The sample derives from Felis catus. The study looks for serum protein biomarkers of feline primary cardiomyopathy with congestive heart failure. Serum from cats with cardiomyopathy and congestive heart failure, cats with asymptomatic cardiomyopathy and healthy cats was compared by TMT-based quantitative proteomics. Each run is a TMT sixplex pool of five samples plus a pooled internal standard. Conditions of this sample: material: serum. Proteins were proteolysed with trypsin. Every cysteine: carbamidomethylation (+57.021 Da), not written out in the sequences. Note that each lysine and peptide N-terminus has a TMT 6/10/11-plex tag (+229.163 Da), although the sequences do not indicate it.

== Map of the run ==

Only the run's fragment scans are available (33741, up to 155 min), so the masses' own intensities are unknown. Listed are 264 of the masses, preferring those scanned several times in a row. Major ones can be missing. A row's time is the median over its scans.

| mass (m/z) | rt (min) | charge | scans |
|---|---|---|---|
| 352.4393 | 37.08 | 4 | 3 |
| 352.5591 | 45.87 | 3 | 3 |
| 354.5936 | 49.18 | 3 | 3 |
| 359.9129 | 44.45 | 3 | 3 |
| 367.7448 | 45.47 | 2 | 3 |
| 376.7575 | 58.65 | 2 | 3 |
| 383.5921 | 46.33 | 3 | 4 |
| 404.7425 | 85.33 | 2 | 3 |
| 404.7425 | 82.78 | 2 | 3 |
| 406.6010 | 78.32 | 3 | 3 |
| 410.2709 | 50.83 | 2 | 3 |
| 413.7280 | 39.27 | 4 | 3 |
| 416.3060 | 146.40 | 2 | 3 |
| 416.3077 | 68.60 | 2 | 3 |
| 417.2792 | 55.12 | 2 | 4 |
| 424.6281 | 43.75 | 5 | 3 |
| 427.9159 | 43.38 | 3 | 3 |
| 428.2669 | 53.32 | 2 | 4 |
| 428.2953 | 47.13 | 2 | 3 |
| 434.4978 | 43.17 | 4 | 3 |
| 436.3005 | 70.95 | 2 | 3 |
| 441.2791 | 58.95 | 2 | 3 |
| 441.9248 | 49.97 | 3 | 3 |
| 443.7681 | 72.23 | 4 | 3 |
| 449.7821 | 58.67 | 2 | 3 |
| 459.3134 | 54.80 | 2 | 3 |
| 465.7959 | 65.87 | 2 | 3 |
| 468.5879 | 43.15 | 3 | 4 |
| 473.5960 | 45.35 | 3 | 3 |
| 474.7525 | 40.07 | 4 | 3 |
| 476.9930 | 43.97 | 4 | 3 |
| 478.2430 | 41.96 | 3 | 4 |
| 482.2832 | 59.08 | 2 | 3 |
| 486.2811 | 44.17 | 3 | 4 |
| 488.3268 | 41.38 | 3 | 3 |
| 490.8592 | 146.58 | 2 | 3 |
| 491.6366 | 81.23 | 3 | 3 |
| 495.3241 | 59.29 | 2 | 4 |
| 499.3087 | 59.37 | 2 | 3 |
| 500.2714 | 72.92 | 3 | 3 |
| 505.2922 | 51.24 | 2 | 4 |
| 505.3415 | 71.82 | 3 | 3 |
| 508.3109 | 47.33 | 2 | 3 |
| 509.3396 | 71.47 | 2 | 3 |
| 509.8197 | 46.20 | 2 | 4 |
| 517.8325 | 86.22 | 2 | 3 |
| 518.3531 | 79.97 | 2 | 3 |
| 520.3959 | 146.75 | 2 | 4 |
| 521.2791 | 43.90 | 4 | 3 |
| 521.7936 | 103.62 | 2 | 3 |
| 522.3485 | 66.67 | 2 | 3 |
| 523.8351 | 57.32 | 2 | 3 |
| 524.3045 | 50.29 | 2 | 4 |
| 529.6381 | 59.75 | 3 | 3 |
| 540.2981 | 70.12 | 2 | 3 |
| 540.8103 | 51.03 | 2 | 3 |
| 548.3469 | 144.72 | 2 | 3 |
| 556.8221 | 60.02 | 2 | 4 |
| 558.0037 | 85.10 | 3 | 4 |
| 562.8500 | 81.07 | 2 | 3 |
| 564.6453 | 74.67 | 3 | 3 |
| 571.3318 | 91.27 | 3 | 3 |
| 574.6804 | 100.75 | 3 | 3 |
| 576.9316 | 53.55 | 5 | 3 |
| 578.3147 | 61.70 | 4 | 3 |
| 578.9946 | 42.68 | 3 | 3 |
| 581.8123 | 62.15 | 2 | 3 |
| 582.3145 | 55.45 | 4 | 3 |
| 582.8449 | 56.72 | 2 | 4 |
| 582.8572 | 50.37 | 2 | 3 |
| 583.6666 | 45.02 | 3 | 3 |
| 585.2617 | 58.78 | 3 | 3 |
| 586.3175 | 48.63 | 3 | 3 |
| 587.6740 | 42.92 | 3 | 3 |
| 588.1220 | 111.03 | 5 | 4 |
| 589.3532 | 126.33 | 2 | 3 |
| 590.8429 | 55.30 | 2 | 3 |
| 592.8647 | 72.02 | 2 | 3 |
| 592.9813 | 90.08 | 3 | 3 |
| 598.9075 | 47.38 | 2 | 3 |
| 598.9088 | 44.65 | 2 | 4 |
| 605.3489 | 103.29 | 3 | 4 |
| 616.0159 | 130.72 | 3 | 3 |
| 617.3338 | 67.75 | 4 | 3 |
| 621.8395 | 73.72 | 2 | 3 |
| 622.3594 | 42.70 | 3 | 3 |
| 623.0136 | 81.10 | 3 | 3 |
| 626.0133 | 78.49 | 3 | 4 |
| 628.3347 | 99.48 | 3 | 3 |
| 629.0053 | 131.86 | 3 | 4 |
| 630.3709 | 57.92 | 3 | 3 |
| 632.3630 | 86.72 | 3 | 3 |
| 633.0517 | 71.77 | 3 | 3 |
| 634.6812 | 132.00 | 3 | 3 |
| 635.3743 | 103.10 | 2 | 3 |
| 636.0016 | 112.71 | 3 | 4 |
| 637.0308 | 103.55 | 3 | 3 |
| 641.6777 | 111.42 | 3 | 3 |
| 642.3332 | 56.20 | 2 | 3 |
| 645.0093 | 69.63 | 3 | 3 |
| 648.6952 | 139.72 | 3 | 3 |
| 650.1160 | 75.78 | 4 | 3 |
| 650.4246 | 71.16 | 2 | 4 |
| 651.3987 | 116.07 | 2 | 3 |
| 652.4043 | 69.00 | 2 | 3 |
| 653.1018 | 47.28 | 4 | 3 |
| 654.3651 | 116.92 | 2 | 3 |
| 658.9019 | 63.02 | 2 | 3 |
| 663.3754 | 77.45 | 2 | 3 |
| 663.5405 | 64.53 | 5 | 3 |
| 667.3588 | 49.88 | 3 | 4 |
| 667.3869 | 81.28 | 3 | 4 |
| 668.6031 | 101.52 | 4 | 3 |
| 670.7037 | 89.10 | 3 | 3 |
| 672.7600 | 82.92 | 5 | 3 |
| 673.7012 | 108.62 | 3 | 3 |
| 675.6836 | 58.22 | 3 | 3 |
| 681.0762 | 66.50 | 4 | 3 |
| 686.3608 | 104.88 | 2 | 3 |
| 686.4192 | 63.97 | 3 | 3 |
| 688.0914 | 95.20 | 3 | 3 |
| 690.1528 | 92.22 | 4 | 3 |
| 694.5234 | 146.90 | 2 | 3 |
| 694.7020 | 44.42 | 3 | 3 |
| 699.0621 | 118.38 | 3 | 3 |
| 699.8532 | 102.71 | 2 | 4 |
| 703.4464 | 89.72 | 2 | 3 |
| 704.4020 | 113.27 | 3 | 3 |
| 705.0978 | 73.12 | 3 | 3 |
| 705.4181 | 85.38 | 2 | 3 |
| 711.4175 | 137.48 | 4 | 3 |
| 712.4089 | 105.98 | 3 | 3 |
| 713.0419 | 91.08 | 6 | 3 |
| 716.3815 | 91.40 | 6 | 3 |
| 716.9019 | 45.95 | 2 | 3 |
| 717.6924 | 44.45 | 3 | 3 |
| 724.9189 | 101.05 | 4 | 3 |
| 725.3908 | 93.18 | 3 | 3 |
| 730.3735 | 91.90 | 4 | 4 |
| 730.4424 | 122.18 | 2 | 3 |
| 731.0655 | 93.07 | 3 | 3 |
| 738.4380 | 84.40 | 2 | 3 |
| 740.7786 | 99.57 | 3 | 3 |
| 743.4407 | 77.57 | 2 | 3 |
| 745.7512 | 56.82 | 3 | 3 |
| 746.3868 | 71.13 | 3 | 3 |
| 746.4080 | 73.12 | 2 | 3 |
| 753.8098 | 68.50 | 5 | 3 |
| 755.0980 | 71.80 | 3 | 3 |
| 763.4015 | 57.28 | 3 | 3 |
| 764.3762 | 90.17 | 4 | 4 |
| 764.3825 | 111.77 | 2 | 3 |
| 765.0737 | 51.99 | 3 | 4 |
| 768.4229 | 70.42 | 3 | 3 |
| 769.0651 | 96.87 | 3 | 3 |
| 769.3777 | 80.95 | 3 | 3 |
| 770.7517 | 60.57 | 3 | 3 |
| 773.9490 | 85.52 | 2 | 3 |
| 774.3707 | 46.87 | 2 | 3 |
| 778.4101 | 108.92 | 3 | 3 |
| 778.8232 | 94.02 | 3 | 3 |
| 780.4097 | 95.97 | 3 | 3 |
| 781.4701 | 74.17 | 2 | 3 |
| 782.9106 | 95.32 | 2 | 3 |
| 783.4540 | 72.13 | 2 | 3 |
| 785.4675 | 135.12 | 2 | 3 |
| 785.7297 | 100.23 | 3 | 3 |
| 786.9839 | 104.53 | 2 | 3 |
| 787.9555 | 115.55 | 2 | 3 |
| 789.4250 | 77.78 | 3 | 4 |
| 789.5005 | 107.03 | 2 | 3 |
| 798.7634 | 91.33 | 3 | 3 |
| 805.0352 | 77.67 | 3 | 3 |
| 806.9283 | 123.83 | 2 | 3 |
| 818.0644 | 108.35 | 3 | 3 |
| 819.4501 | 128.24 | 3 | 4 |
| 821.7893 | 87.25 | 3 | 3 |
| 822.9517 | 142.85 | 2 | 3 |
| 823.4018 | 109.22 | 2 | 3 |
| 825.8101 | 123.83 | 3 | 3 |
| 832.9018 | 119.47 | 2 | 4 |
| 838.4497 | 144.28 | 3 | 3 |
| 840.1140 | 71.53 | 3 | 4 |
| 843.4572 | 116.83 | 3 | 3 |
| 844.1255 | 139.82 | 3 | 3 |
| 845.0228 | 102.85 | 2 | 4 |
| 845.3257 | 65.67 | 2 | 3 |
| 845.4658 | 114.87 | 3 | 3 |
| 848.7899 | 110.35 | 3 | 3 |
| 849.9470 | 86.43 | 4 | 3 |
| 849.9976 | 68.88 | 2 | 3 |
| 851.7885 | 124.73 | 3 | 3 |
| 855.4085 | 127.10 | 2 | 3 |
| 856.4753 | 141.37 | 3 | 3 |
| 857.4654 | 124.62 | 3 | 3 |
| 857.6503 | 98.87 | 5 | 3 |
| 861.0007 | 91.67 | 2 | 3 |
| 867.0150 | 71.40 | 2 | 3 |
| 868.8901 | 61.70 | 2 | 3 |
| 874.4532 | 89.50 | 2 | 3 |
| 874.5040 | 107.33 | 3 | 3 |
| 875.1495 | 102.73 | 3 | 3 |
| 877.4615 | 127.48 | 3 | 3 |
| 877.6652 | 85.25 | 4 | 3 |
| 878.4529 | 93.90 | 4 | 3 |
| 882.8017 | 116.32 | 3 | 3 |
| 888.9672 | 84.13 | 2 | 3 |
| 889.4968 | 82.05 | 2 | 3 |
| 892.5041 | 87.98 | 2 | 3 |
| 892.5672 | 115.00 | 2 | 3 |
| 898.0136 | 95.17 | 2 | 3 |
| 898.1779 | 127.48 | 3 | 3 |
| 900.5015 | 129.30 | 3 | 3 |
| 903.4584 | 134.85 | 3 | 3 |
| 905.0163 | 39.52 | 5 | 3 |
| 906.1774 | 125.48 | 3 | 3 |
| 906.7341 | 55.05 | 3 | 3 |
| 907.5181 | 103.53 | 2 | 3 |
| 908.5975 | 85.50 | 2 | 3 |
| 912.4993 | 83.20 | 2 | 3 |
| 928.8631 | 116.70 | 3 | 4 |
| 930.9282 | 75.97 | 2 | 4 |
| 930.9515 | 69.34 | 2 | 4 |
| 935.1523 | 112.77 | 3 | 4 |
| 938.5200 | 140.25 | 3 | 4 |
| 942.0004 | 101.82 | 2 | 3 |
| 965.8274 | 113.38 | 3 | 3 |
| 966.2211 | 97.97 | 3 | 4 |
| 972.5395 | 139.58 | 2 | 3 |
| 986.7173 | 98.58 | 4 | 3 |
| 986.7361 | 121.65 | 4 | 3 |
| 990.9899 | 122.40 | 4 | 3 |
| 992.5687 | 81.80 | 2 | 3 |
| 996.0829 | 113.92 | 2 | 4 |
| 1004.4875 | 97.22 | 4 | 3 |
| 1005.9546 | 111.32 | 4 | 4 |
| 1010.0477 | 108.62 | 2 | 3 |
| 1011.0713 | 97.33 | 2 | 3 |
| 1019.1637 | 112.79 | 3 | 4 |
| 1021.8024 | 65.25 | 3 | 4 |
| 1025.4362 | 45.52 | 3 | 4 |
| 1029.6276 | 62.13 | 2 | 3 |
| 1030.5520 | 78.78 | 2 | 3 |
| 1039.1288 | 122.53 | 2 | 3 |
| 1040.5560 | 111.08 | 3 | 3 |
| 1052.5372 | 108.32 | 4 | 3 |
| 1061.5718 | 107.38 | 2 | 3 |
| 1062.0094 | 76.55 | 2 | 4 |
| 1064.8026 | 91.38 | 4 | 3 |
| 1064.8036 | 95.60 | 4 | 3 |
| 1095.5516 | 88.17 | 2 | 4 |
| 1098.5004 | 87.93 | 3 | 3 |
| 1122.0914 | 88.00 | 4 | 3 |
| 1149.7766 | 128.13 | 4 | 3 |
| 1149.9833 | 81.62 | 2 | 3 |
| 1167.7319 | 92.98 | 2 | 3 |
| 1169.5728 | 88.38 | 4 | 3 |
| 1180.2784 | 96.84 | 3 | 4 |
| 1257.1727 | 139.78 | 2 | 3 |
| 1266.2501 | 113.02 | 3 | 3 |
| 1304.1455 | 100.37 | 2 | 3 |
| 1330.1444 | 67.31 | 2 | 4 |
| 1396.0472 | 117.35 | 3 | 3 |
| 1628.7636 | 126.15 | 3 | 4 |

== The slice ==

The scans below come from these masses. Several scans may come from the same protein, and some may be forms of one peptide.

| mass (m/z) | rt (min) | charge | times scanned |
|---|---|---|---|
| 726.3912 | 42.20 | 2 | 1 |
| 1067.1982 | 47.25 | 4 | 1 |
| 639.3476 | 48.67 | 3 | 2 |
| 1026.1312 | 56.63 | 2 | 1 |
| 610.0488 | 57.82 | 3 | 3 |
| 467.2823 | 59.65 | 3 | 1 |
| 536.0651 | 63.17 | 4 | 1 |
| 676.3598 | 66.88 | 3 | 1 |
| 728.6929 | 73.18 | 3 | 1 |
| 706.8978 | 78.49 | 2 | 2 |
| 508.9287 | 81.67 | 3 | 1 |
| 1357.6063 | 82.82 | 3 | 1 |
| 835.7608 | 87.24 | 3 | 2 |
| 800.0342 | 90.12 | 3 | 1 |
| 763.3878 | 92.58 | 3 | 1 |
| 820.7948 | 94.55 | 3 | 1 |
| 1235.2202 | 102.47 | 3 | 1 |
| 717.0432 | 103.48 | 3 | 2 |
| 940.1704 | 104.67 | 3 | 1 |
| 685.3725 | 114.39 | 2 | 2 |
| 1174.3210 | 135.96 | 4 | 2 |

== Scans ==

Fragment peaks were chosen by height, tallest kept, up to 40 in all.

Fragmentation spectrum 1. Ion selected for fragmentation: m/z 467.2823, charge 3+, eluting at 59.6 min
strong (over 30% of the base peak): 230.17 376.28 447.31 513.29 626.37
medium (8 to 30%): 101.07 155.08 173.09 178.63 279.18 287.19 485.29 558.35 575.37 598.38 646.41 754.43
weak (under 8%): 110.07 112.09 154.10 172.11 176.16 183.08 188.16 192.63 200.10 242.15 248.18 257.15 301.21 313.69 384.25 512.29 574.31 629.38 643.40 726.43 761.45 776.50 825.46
Proposed sequence: GPELQAQAK [near certain, 99%]
Ions assigned: immonium Q (101.07), internal QA-CO (172.11), internal QA (200.10), cleaved tag (230.17), internal LQ (242.15), b1 (287.19), y1 (376.28), b2 (384.25), y2 (447.31), a3 (485.29), b3 (513.29), y3-NH3 (558.35), y3 (575.37), a4 (598.38), b4 (626.37), y4-NH3 (629.38), y4 (646.41), a5 (726.43), b5 (754.43), b6 (825.46)

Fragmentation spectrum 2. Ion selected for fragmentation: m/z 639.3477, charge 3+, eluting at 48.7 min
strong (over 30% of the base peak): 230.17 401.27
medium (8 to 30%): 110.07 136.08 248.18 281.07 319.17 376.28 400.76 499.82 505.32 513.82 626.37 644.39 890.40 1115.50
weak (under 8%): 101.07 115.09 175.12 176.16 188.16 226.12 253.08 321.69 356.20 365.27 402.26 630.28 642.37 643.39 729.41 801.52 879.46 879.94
Proposed sequence: KVDPQPQSSGDGSR [likely, 80%]; or another sequence or form [long shot, 20%]
Ions assigned: immonium Q (101.07), y1 (175.12), internal PQ (226.12), cleaved tag (230.17), y3 (319.17), b3(2+) (401.27), b5(2+) (513.82), b7(2+) (626.37), b3 (801.52), y9 (890.40), y11 (1115.50)

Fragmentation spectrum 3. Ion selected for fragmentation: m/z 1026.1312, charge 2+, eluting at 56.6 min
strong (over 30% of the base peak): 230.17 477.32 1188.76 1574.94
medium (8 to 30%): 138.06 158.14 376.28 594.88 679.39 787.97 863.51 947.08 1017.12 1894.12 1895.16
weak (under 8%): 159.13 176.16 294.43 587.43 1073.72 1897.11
Proposed sequence: KKEDALSDTK [near certain, 99%]
Ions assigned: cleaved tag (230.17), y1 (376.28), y2 (477.32), b1 (587.43), y4 (679.39), b8(2+) (787.97), y6 (863.51), b4 (1188.76), b8 (1574.94)

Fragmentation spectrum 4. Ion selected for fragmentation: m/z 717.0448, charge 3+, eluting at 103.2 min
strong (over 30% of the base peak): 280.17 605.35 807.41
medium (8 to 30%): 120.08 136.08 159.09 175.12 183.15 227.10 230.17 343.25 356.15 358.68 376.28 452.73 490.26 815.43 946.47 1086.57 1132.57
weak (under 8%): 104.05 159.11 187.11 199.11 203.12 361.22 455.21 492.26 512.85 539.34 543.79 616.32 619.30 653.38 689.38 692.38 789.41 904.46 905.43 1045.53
Proposed sequence: LFDSDPISVMVPEEVSR [very likely, 90%]
Ions assigned: immonium M (104.05), immonium F (120.08), internal SV-CO (159.11), y1 (175.12), internal SV (187.11), internal PE-CO (199.11), internal PE (227.10), cleaved tag (230.17), b1 (343.25), internal PEE (356.15), y6(2+) (358.68), y3 (361.22), internal VPEE (455.21), y4 (490.26), b3 (605.35), y5 (619.30), b4 (692.38), b5 (807.41), y7 (815.43), b6 (904.46), y8 (946.47), y9 (1045.53), b8-H2O (1086.57), y10 (1132.57)

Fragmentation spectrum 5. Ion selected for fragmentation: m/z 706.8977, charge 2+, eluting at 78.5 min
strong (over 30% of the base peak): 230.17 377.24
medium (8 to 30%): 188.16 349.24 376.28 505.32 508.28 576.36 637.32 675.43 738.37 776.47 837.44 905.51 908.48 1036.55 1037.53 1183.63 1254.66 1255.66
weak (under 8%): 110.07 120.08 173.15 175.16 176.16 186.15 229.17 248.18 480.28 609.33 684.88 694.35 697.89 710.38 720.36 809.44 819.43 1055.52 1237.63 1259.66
Proposed sequence: FMETVAEK [near certain, 99%]
Ions assigned: immonium F (120.08), cleaved tag (230.17), a1 (349.24), y1 (376.28), b1 (377.24), a2 (480.28), y2 (505.32), b2 (508.28), y3 (576.36), a3 (609.33), b3 (637.32), y4 (675.43), precursor-H2O(2+) (697.89), a4 (710.38), b4-H2O (720.36), b4 (738.37), y5 (776.47), a5 (809.44), b5-H2O (819.43), b5 (837.44), y6 (905.51), b6 (908.48), y7 (1036.55)

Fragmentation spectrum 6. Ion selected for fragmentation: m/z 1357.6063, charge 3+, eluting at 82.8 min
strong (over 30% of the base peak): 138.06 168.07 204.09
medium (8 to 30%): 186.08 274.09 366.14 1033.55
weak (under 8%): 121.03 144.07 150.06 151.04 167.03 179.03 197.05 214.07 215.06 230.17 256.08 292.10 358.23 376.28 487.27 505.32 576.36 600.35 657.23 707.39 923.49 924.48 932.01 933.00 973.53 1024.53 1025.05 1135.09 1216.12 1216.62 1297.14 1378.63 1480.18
Proposed sequence: QELNNSLQMAEK, glycosylated (about 2206 Da of glycan, composition uncertain), taking the precursor as the M+2 isotope peak [very likely, 90%]
Ions assigned: HexNAc fragment (138.06), HexNAc fragment (144.07), HexNAc-2H2O (168.07), HexNAc-H2O (186.08), HexNAc (204.09), cleaved tag (230.17), NeuAc-H2O (274.09), NeuAc (292.10), b1 (358.23), HexHexNAc (366.14), y1 (376.28), b2 (487.27), y2 (505.32), y3 (576.36), b3 (600.35), HexHexNAcNeuAc (657.23), y4 (707.39), Y0(2+) (932.01), Y1(2+) (1033.55), Y2(2+) (1135.09), Y3(2+) (1216.12), Y3(2+) isotope (1216.62), Y4(2+) (1297.14)

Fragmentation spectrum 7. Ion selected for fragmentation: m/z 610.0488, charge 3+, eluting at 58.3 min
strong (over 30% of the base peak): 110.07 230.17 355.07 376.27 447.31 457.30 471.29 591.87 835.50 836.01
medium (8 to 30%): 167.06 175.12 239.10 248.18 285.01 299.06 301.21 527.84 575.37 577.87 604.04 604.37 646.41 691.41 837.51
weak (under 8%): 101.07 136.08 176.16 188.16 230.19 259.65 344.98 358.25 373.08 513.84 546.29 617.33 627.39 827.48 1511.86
Compared with scan 1, the neutral mass is about 428.30 Da heavier. Shared peaks include that scan's y1, y2, y3 and y4.
Proposed sequence: AKGPELQAQAK [near certain, 99%]
Ions assigned: immonium Q (101.07), cleaved tag (230.17), b1 (301.21), b3(2+) (358.25), y1 (376.27), y2 (447.31), b5(2+) (471.29), b6(2+) (527.84), y3 (575.37), b7(2+) (591.87), precursor-H2O(3+) (604.04), precursor-NH3(3+) (604.37), b8(2+) (627.39), y4 (646.41), b9(2+) (691.41)

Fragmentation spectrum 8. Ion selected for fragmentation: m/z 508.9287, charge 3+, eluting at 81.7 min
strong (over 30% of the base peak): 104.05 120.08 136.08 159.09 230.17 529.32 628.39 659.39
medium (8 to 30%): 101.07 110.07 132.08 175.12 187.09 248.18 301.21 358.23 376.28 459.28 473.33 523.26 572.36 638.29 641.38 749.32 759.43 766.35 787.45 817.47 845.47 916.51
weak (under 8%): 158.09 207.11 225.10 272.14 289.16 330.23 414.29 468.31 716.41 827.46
Proposed sequence: ALDVMQDSFNR [near certain, 99%]
Ions assigned: immonium Q (101.07), immonium M (104.05), immonium F (120.08), y1-NH3 (158.09), y1 (175.12), cleaved tag (230.17), y2-NH3 (272.14), y2 (289.16), b1 (301.21), b2 (414.29), y4 (523.26), b3 (529.32), b4 (628.39), y5 (638.29), y6-NH3 (749.32), b5 (759.43), y6 (766.35)

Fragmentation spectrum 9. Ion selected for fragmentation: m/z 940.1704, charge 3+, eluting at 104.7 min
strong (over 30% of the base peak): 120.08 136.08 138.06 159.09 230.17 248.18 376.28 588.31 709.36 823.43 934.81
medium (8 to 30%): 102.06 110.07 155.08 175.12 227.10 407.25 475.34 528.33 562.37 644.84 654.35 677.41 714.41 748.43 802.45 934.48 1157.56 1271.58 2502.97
Proposed sequence: GLQWVTYVTSGGYTYYADSVK selected as M+2 [very likely, 90%]
Ions assigned: immonium Y (136.08), immonium W (159.09), cleaved tag (230.17), y1 (376.28), y2 (475.34), b3 (528.33), y3 (562.37), y8(2+) (588.31), y4 (677.41), b4 (714.41), y5 (748.43)

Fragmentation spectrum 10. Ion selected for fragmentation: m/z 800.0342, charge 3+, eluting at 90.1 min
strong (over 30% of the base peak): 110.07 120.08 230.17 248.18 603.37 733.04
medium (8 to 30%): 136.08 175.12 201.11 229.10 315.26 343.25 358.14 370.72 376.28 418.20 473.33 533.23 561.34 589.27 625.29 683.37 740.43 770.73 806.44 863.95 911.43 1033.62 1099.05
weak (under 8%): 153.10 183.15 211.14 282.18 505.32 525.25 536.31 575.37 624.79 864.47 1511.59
Proposed sequence: IPYHFPMEFTEEDN(deam)QDR [very likely, 85%]; or another sequence or form [long shot, 15%]
Ions assigned: immonium H (110.07), immonium F (120.08), immonium Y (136.08), y1 (175.12), internal PM-CO (201.11), internal PM (229.10), cleaved tag (230.17), a1 (315.26), b1 (343.25), internal PME (358.14), b4(2+) (370.72), y3 (418.20), y4 (533.23), a3 (575.37), b3 (603.37), b4 (740.43), y12 (1511.59)

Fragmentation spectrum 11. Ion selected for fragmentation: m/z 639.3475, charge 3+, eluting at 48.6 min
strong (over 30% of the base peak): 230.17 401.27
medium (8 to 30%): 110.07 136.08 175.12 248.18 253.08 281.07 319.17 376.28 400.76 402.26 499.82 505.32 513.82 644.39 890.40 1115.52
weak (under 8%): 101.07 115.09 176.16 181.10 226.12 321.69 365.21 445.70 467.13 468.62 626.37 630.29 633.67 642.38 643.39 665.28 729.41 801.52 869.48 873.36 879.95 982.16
Proposed sequence: KVDPQPQSSGDGSR [likely, 80%]; or another sequence or form [long shot, 20%]
Ions assigned: immonium Q (101.07), y1 (175.12), internal PQ (226.12), cleaved tag (230.17), y3 (319.17), b3(2+) (401.27), y9(2+) (445.70), b5(2+) (513.82), b7(2+) (626.37), precursor-NH3(3+) (633.67), y7 (665.28), b3 (801.52), y9 (890.40), y11 (1115.52)

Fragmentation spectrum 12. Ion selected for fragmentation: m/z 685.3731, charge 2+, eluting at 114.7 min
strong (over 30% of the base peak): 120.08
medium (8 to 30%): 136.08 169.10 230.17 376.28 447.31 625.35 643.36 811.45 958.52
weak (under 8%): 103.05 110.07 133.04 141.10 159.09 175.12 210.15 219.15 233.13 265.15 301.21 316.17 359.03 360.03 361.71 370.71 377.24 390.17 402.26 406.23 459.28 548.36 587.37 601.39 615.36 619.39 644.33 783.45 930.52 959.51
Proposed sequence: ATGPSPAFFVF [near certain, 99%]
Ions assigned: immonium F (120.08), internal PA-CO (141.10), internal PA (169.10), cleaved tag (230.17), y2 (265.15), b1 (301.21), internal PAF (316.17), b2 (402.26), b3 (459.28), a5 (615.36), b5-H2O (625.35), b5 (643.36), a7 (783.45), b7 (811.45), b8 (958.52)

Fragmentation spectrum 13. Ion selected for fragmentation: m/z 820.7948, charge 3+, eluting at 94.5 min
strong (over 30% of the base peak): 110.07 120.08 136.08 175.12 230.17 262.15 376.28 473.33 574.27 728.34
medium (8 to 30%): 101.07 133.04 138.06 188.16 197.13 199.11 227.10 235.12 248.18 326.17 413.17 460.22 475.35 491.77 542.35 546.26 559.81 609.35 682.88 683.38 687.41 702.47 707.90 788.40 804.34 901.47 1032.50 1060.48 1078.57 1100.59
Proposed sequence: RFPPEVYVFLPPEGEPK selected as M+1 [toss-up, 55%]; or another sequence or form [toss-up, 45%]
Ions assigned: immonium F (120.08), immonium Y (136.08), cleaved tag (230.17), internal PEV (326.17), y1 (376.28), internal PEGE (413.17), y2 (473.33), y7(2+) (491.77), b7(2+) (559.81), b8(2+) (609.35), b9(2+) (682.88), b9(2+) isotope (683.38)

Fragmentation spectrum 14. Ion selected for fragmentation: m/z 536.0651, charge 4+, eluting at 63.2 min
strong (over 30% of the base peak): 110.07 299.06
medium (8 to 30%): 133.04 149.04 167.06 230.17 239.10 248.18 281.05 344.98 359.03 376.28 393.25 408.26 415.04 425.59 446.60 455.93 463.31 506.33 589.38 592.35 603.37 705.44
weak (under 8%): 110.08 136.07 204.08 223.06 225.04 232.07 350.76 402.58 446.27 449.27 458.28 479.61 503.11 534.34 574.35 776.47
Proposed sequence: LKPVDGHCALESK [near certain, 99%]
Ions assigned: immonium H (110.07), cleaved tag (230.17), b2(2+) (350.76), y1 (376.28), b7(3+) (402.58), b8(3+) (455.93), y2 (463.31), b9(3+) (479.61), b5(2+) (506.33), y3-H2O (574.35), y3 (592.35), b7(2+) (603.37), y4 (705.44), y5 (776.47)

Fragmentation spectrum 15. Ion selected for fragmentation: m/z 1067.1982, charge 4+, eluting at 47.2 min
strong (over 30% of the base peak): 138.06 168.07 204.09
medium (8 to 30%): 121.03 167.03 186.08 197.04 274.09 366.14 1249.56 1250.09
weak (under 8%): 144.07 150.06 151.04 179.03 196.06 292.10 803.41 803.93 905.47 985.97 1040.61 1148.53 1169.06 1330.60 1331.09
Proposed sequence: no peptide assigned

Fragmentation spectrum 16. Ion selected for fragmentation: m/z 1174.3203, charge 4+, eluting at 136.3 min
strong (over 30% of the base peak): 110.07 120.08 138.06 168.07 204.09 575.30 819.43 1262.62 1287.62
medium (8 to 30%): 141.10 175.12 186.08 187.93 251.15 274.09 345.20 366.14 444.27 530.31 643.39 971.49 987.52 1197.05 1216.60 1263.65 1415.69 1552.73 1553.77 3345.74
Proposed sequence: N(deam)VMPFPAFQPLNFHDMFQPFFDMIHQAQQAMDINLQR [very likely, 90%]
Ions assigned: immonium H (110.07), immonium F (120.08), y1 (175.12), internal IH (251.15), b1 (345.20), b2 (444.27), y4 (530.31), b3 (575.30), y5 (643.39), b5 (819.43), b7 (987.52), y10 (1216.60), b9 (1262.62), y11 (1287.62), y12 (1415.69)

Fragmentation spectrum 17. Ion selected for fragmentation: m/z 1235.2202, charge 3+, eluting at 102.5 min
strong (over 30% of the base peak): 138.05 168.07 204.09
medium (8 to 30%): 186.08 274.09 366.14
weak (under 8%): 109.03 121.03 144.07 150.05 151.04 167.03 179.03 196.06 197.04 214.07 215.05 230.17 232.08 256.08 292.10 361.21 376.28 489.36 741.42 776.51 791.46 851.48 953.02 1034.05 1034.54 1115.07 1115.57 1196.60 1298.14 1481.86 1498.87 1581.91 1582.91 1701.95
Proposed sequence: MFN(HexNAc4Hex5NeuAc2)TSSLLK [very likely, 90%]
Ions assigned: HexNAc fragment (138.05), HexNAc fragment (144.07), HexNAc-2H2O (168.07), HexNAc-H2O (186.08), HexNAc (204.09), cleaved tag (230.17), NeuAc-H2O (274.09), NeuAc (292.10), b1 (361.21), HexHexNAc (366.14), y1 (376.28), y2 (489.36), y5 (776.51), Y1(2+) (851.48), Y2(2+) (953.02), Y3(2+) (1034.05), Y3(2+) isotope (1034.54), Y4(2+) (1115.07), Y4(2+) isotope (1115.57), Y0 (1498.87), Y1 (1701.95)

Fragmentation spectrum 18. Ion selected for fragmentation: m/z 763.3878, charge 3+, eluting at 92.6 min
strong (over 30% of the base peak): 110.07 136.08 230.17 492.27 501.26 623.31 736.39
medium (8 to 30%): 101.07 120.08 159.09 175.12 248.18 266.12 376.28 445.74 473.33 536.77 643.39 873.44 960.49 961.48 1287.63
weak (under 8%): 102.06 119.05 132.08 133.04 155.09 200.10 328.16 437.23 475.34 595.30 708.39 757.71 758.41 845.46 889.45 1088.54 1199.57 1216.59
Relative to scan 16, this peptide measures about 2406.11 Da lighter. Shared peaks include that scan's y1, y5 and y11.
Proposed sequence: FDMIHQAQQAMDINLQR [near certain, 99%]
Ions assigned: immonium Q (101.07), immonium H (110.07), immonium F (120.08), y1 (175.12), internal QA (200.10), cleaved tag (230.17), internal HQ (266.12), internal QAQ (328.16), b5(2+) (437.23), b2 (492.27), b6(2+) (501.26), b7(2+) (536.77), a3 (595.30), b3 (623.31), y5 (643.39), b4 (736.39), precursor-NH3(3+) (757.71), y6 (758.41), a5 (845.46), b5 (873.44), y7 (889.45), y8 (960.49), y9 (1088.54), y10-NH3 (1199.57), y11 (1287.63)

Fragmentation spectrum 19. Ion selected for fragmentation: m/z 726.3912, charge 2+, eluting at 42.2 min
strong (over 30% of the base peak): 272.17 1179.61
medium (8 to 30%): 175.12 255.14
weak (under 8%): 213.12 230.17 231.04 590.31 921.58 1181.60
Proposed sequence: KCTESDPR selected as M+1 [likely, 65%]; or another sequence or form [long shot, 35%]
Ions assigned: y1 (175.12), cleaved tag (230.17), y2-NH3 (255.14), y2 (272.17), b6(2+) (590.31), b6 (1179.61)

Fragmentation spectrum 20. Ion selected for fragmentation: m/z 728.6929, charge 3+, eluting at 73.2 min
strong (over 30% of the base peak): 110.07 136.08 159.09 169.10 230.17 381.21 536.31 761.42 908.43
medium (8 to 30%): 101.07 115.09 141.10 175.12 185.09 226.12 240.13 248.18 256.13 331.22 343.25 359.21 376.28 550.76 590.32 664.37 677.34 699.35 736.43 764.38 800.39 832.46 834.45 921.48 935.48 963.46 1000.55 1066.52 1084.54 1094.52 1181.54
Proposed sequence: EPQDTYHYSPFSSLQR [near certain, 99%]
Ions assigned: immonium Q (101.07), immonium H (110.07), immonium Y (136.08), y1 (175.12), cleaved tag (230.17), a1 (331.22), b1 (359.21), b7(2+) (550.76), y5 (590.32), b4 (699.35), b5 (800.39), y7 (834.45), y8 (921.48), b6 (963.46), y9-H2O (1066.52), y9 (1084.54)
Likely interfering peptide: LSCSSSGWSPAAPQCK (3+), giving y1 (376.28), y2 (536.31), y3 (664.37), b4 (677.34), y4 (761.42), b5 (764.38), y5 (832.46), b7 (908.43), y7 (1000.55), b9 (1181.54)

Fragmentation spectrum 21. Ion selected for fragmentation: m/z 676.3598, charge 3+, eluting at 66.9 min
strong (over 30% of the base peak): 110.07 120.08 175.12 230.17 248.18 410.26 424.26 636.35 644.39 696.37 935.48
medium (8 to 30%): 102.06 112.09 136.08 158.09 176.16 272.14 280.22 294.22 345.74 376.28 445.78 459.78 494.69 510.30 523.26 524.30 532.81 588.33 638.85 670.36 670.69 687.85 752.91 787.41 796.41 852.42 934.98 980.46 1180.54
Proposed sequence: KMEAEQTDLSFNR [near certain, 99%]
Ions assigned: immonium E (102.06), immonium R-NH3 (112.09), immonium F (120.08), y1-NH3 (158.09), y1 (175.12), cleaved tag (230.17), y2-NH3 (272.14), b1(2+) (294.22), b3(2+) (424.26), b4(2+) (459.78), y4 (523.26), b5(2+) (524.30), b6(2+) (588.33), y5 (636.35), b7(2+) (638.85), precursor-H2O(3+) (670.36), precursor-NH3(3+) (670.69), b8-NH3(2+) (687.85), b8(2+) (696.37), b9(2+) (752.91), y7 (852.42)

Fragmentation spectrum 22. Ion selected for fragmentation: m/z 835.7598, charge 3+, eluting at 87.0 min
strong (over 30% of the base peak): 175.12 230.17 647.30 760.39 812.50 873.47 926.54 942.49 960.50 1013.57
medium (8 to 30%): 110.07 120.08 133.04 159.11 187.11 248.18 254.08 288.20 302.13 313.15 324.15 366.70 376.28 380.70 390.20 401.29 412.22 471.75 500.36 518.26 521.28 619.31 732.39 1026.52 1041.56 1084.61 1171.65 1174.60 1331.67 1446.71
Proposed sequence: CQEILSVDCSASNPSQVLLR [near certain, 99%]
Ions assigned: immonium C(cam) (133.04), internal SV-CO (159.11), y1 (175.12), internal SV (187.11), cleaved tag (230.17), y2 (288.20), internal SVD (302.13), internal PSQ (313.15), b1 (390.20), y3 (401.29), internal PSQV (412.22), y4 (500.36), b2 (518.26), a3 (619.31), b3 (647.30), a4 (732.39), b4 (760.39), y7 (812.50), b5 (873.47), y8 (926.54), b6-H2O (942.49), b6 (960.50), y9 (1013.57), b7-H2O (1041.56), y10 (1084.61), y11 (1171.65), b8 (1174.60), y12 (1331.67)

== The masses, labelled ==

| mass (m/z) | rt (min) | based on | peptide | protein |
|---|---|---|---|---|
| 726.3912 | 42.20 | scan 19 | KCTESDPR selected as M+1 (uncertain) | IGHM, if the peptide is right |
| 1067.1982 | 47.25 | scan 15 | not assigned | - |
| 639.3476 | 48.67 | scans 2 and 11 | KVDPQPQSSGDGSR (uncertain) | EPS15L1, if the peptide is right |
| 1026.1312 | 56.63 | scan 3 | KKEDALSDTK | CLU |
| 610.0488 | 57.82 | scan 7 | AKGPELQAQAK | APOA2 |
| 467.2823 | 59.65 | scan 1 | GPELQAQAK | APOA2 |
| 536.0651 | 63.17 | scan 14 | LKPVDGHCALESK | HABP2 |
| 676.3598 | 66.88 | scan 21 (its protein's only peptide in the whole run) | KMEAEQTDLSFNR | B2M (rests on one peptide) |
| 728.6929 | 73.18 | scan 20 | EPQDTYHYSPFSSLQR | CLU |
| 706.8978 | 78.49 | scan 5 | FMETVAEK | CLU |
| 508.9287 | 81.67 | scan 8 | ALDVMQDSFNR | CLU |
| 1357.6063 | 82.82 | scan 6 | QELNNSLQMAEK, glycosylated (about 2206 Da of glycan, composition uncertain), taking the precursor as the M+2 isotope peak | CLU |
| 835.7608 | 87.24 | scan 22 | CQEILSVDCSASNPSQVLLR | CLU |
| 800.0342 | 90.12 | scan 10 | IPYHFPMEFTEEDN(deam)QDR | CLU |
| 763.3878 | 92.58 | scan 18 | FDMIHQAQQAMDINLQR | CLU |
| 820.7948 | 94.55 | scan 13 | RFPPEVYVFLPPEGEPK selected as M+1 (uncertain) | IGHM, if the peptide is right |
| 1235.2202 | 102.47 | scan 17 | MFN(HexNAc4Hex5NeuAc2)TSSLLK | CLU |
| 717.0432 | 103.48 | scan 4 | LFDSDPISVMVPEEVSR | CLU |
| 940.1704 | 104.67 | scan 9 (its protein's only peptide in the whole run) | GLQWVTYVTSGGYTYYADSVK selected as M+2 | IgH variable region (A0A291NGX2) (rests on one peptide) |
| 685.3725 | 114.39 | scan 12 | ATGPSPAFFVF | IGHM |
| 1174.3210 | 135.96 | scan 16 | N(deam)VMPFPAFQPLNFHDMFQPFFDMIHQAQQAMDINLQR | CLU |

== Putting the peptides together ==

- Scans 1 and 7: 2 peptides of Apolipoprotein A-II (APOA2, A0ABI7XX38). These scans cover residues 52-62 of its 82 residues.
- Scans 3, 4, 5, 6, 8, 10, 16, 17, 18, 20 and 22: 11 peptides of Clusterin (CLU, A0ABI7ZKA1). These scans cover residues 90-99, 182-192, 209-224, 238-291, 314-345, 361-369, 418-434 and 439-446 of its 458 residues.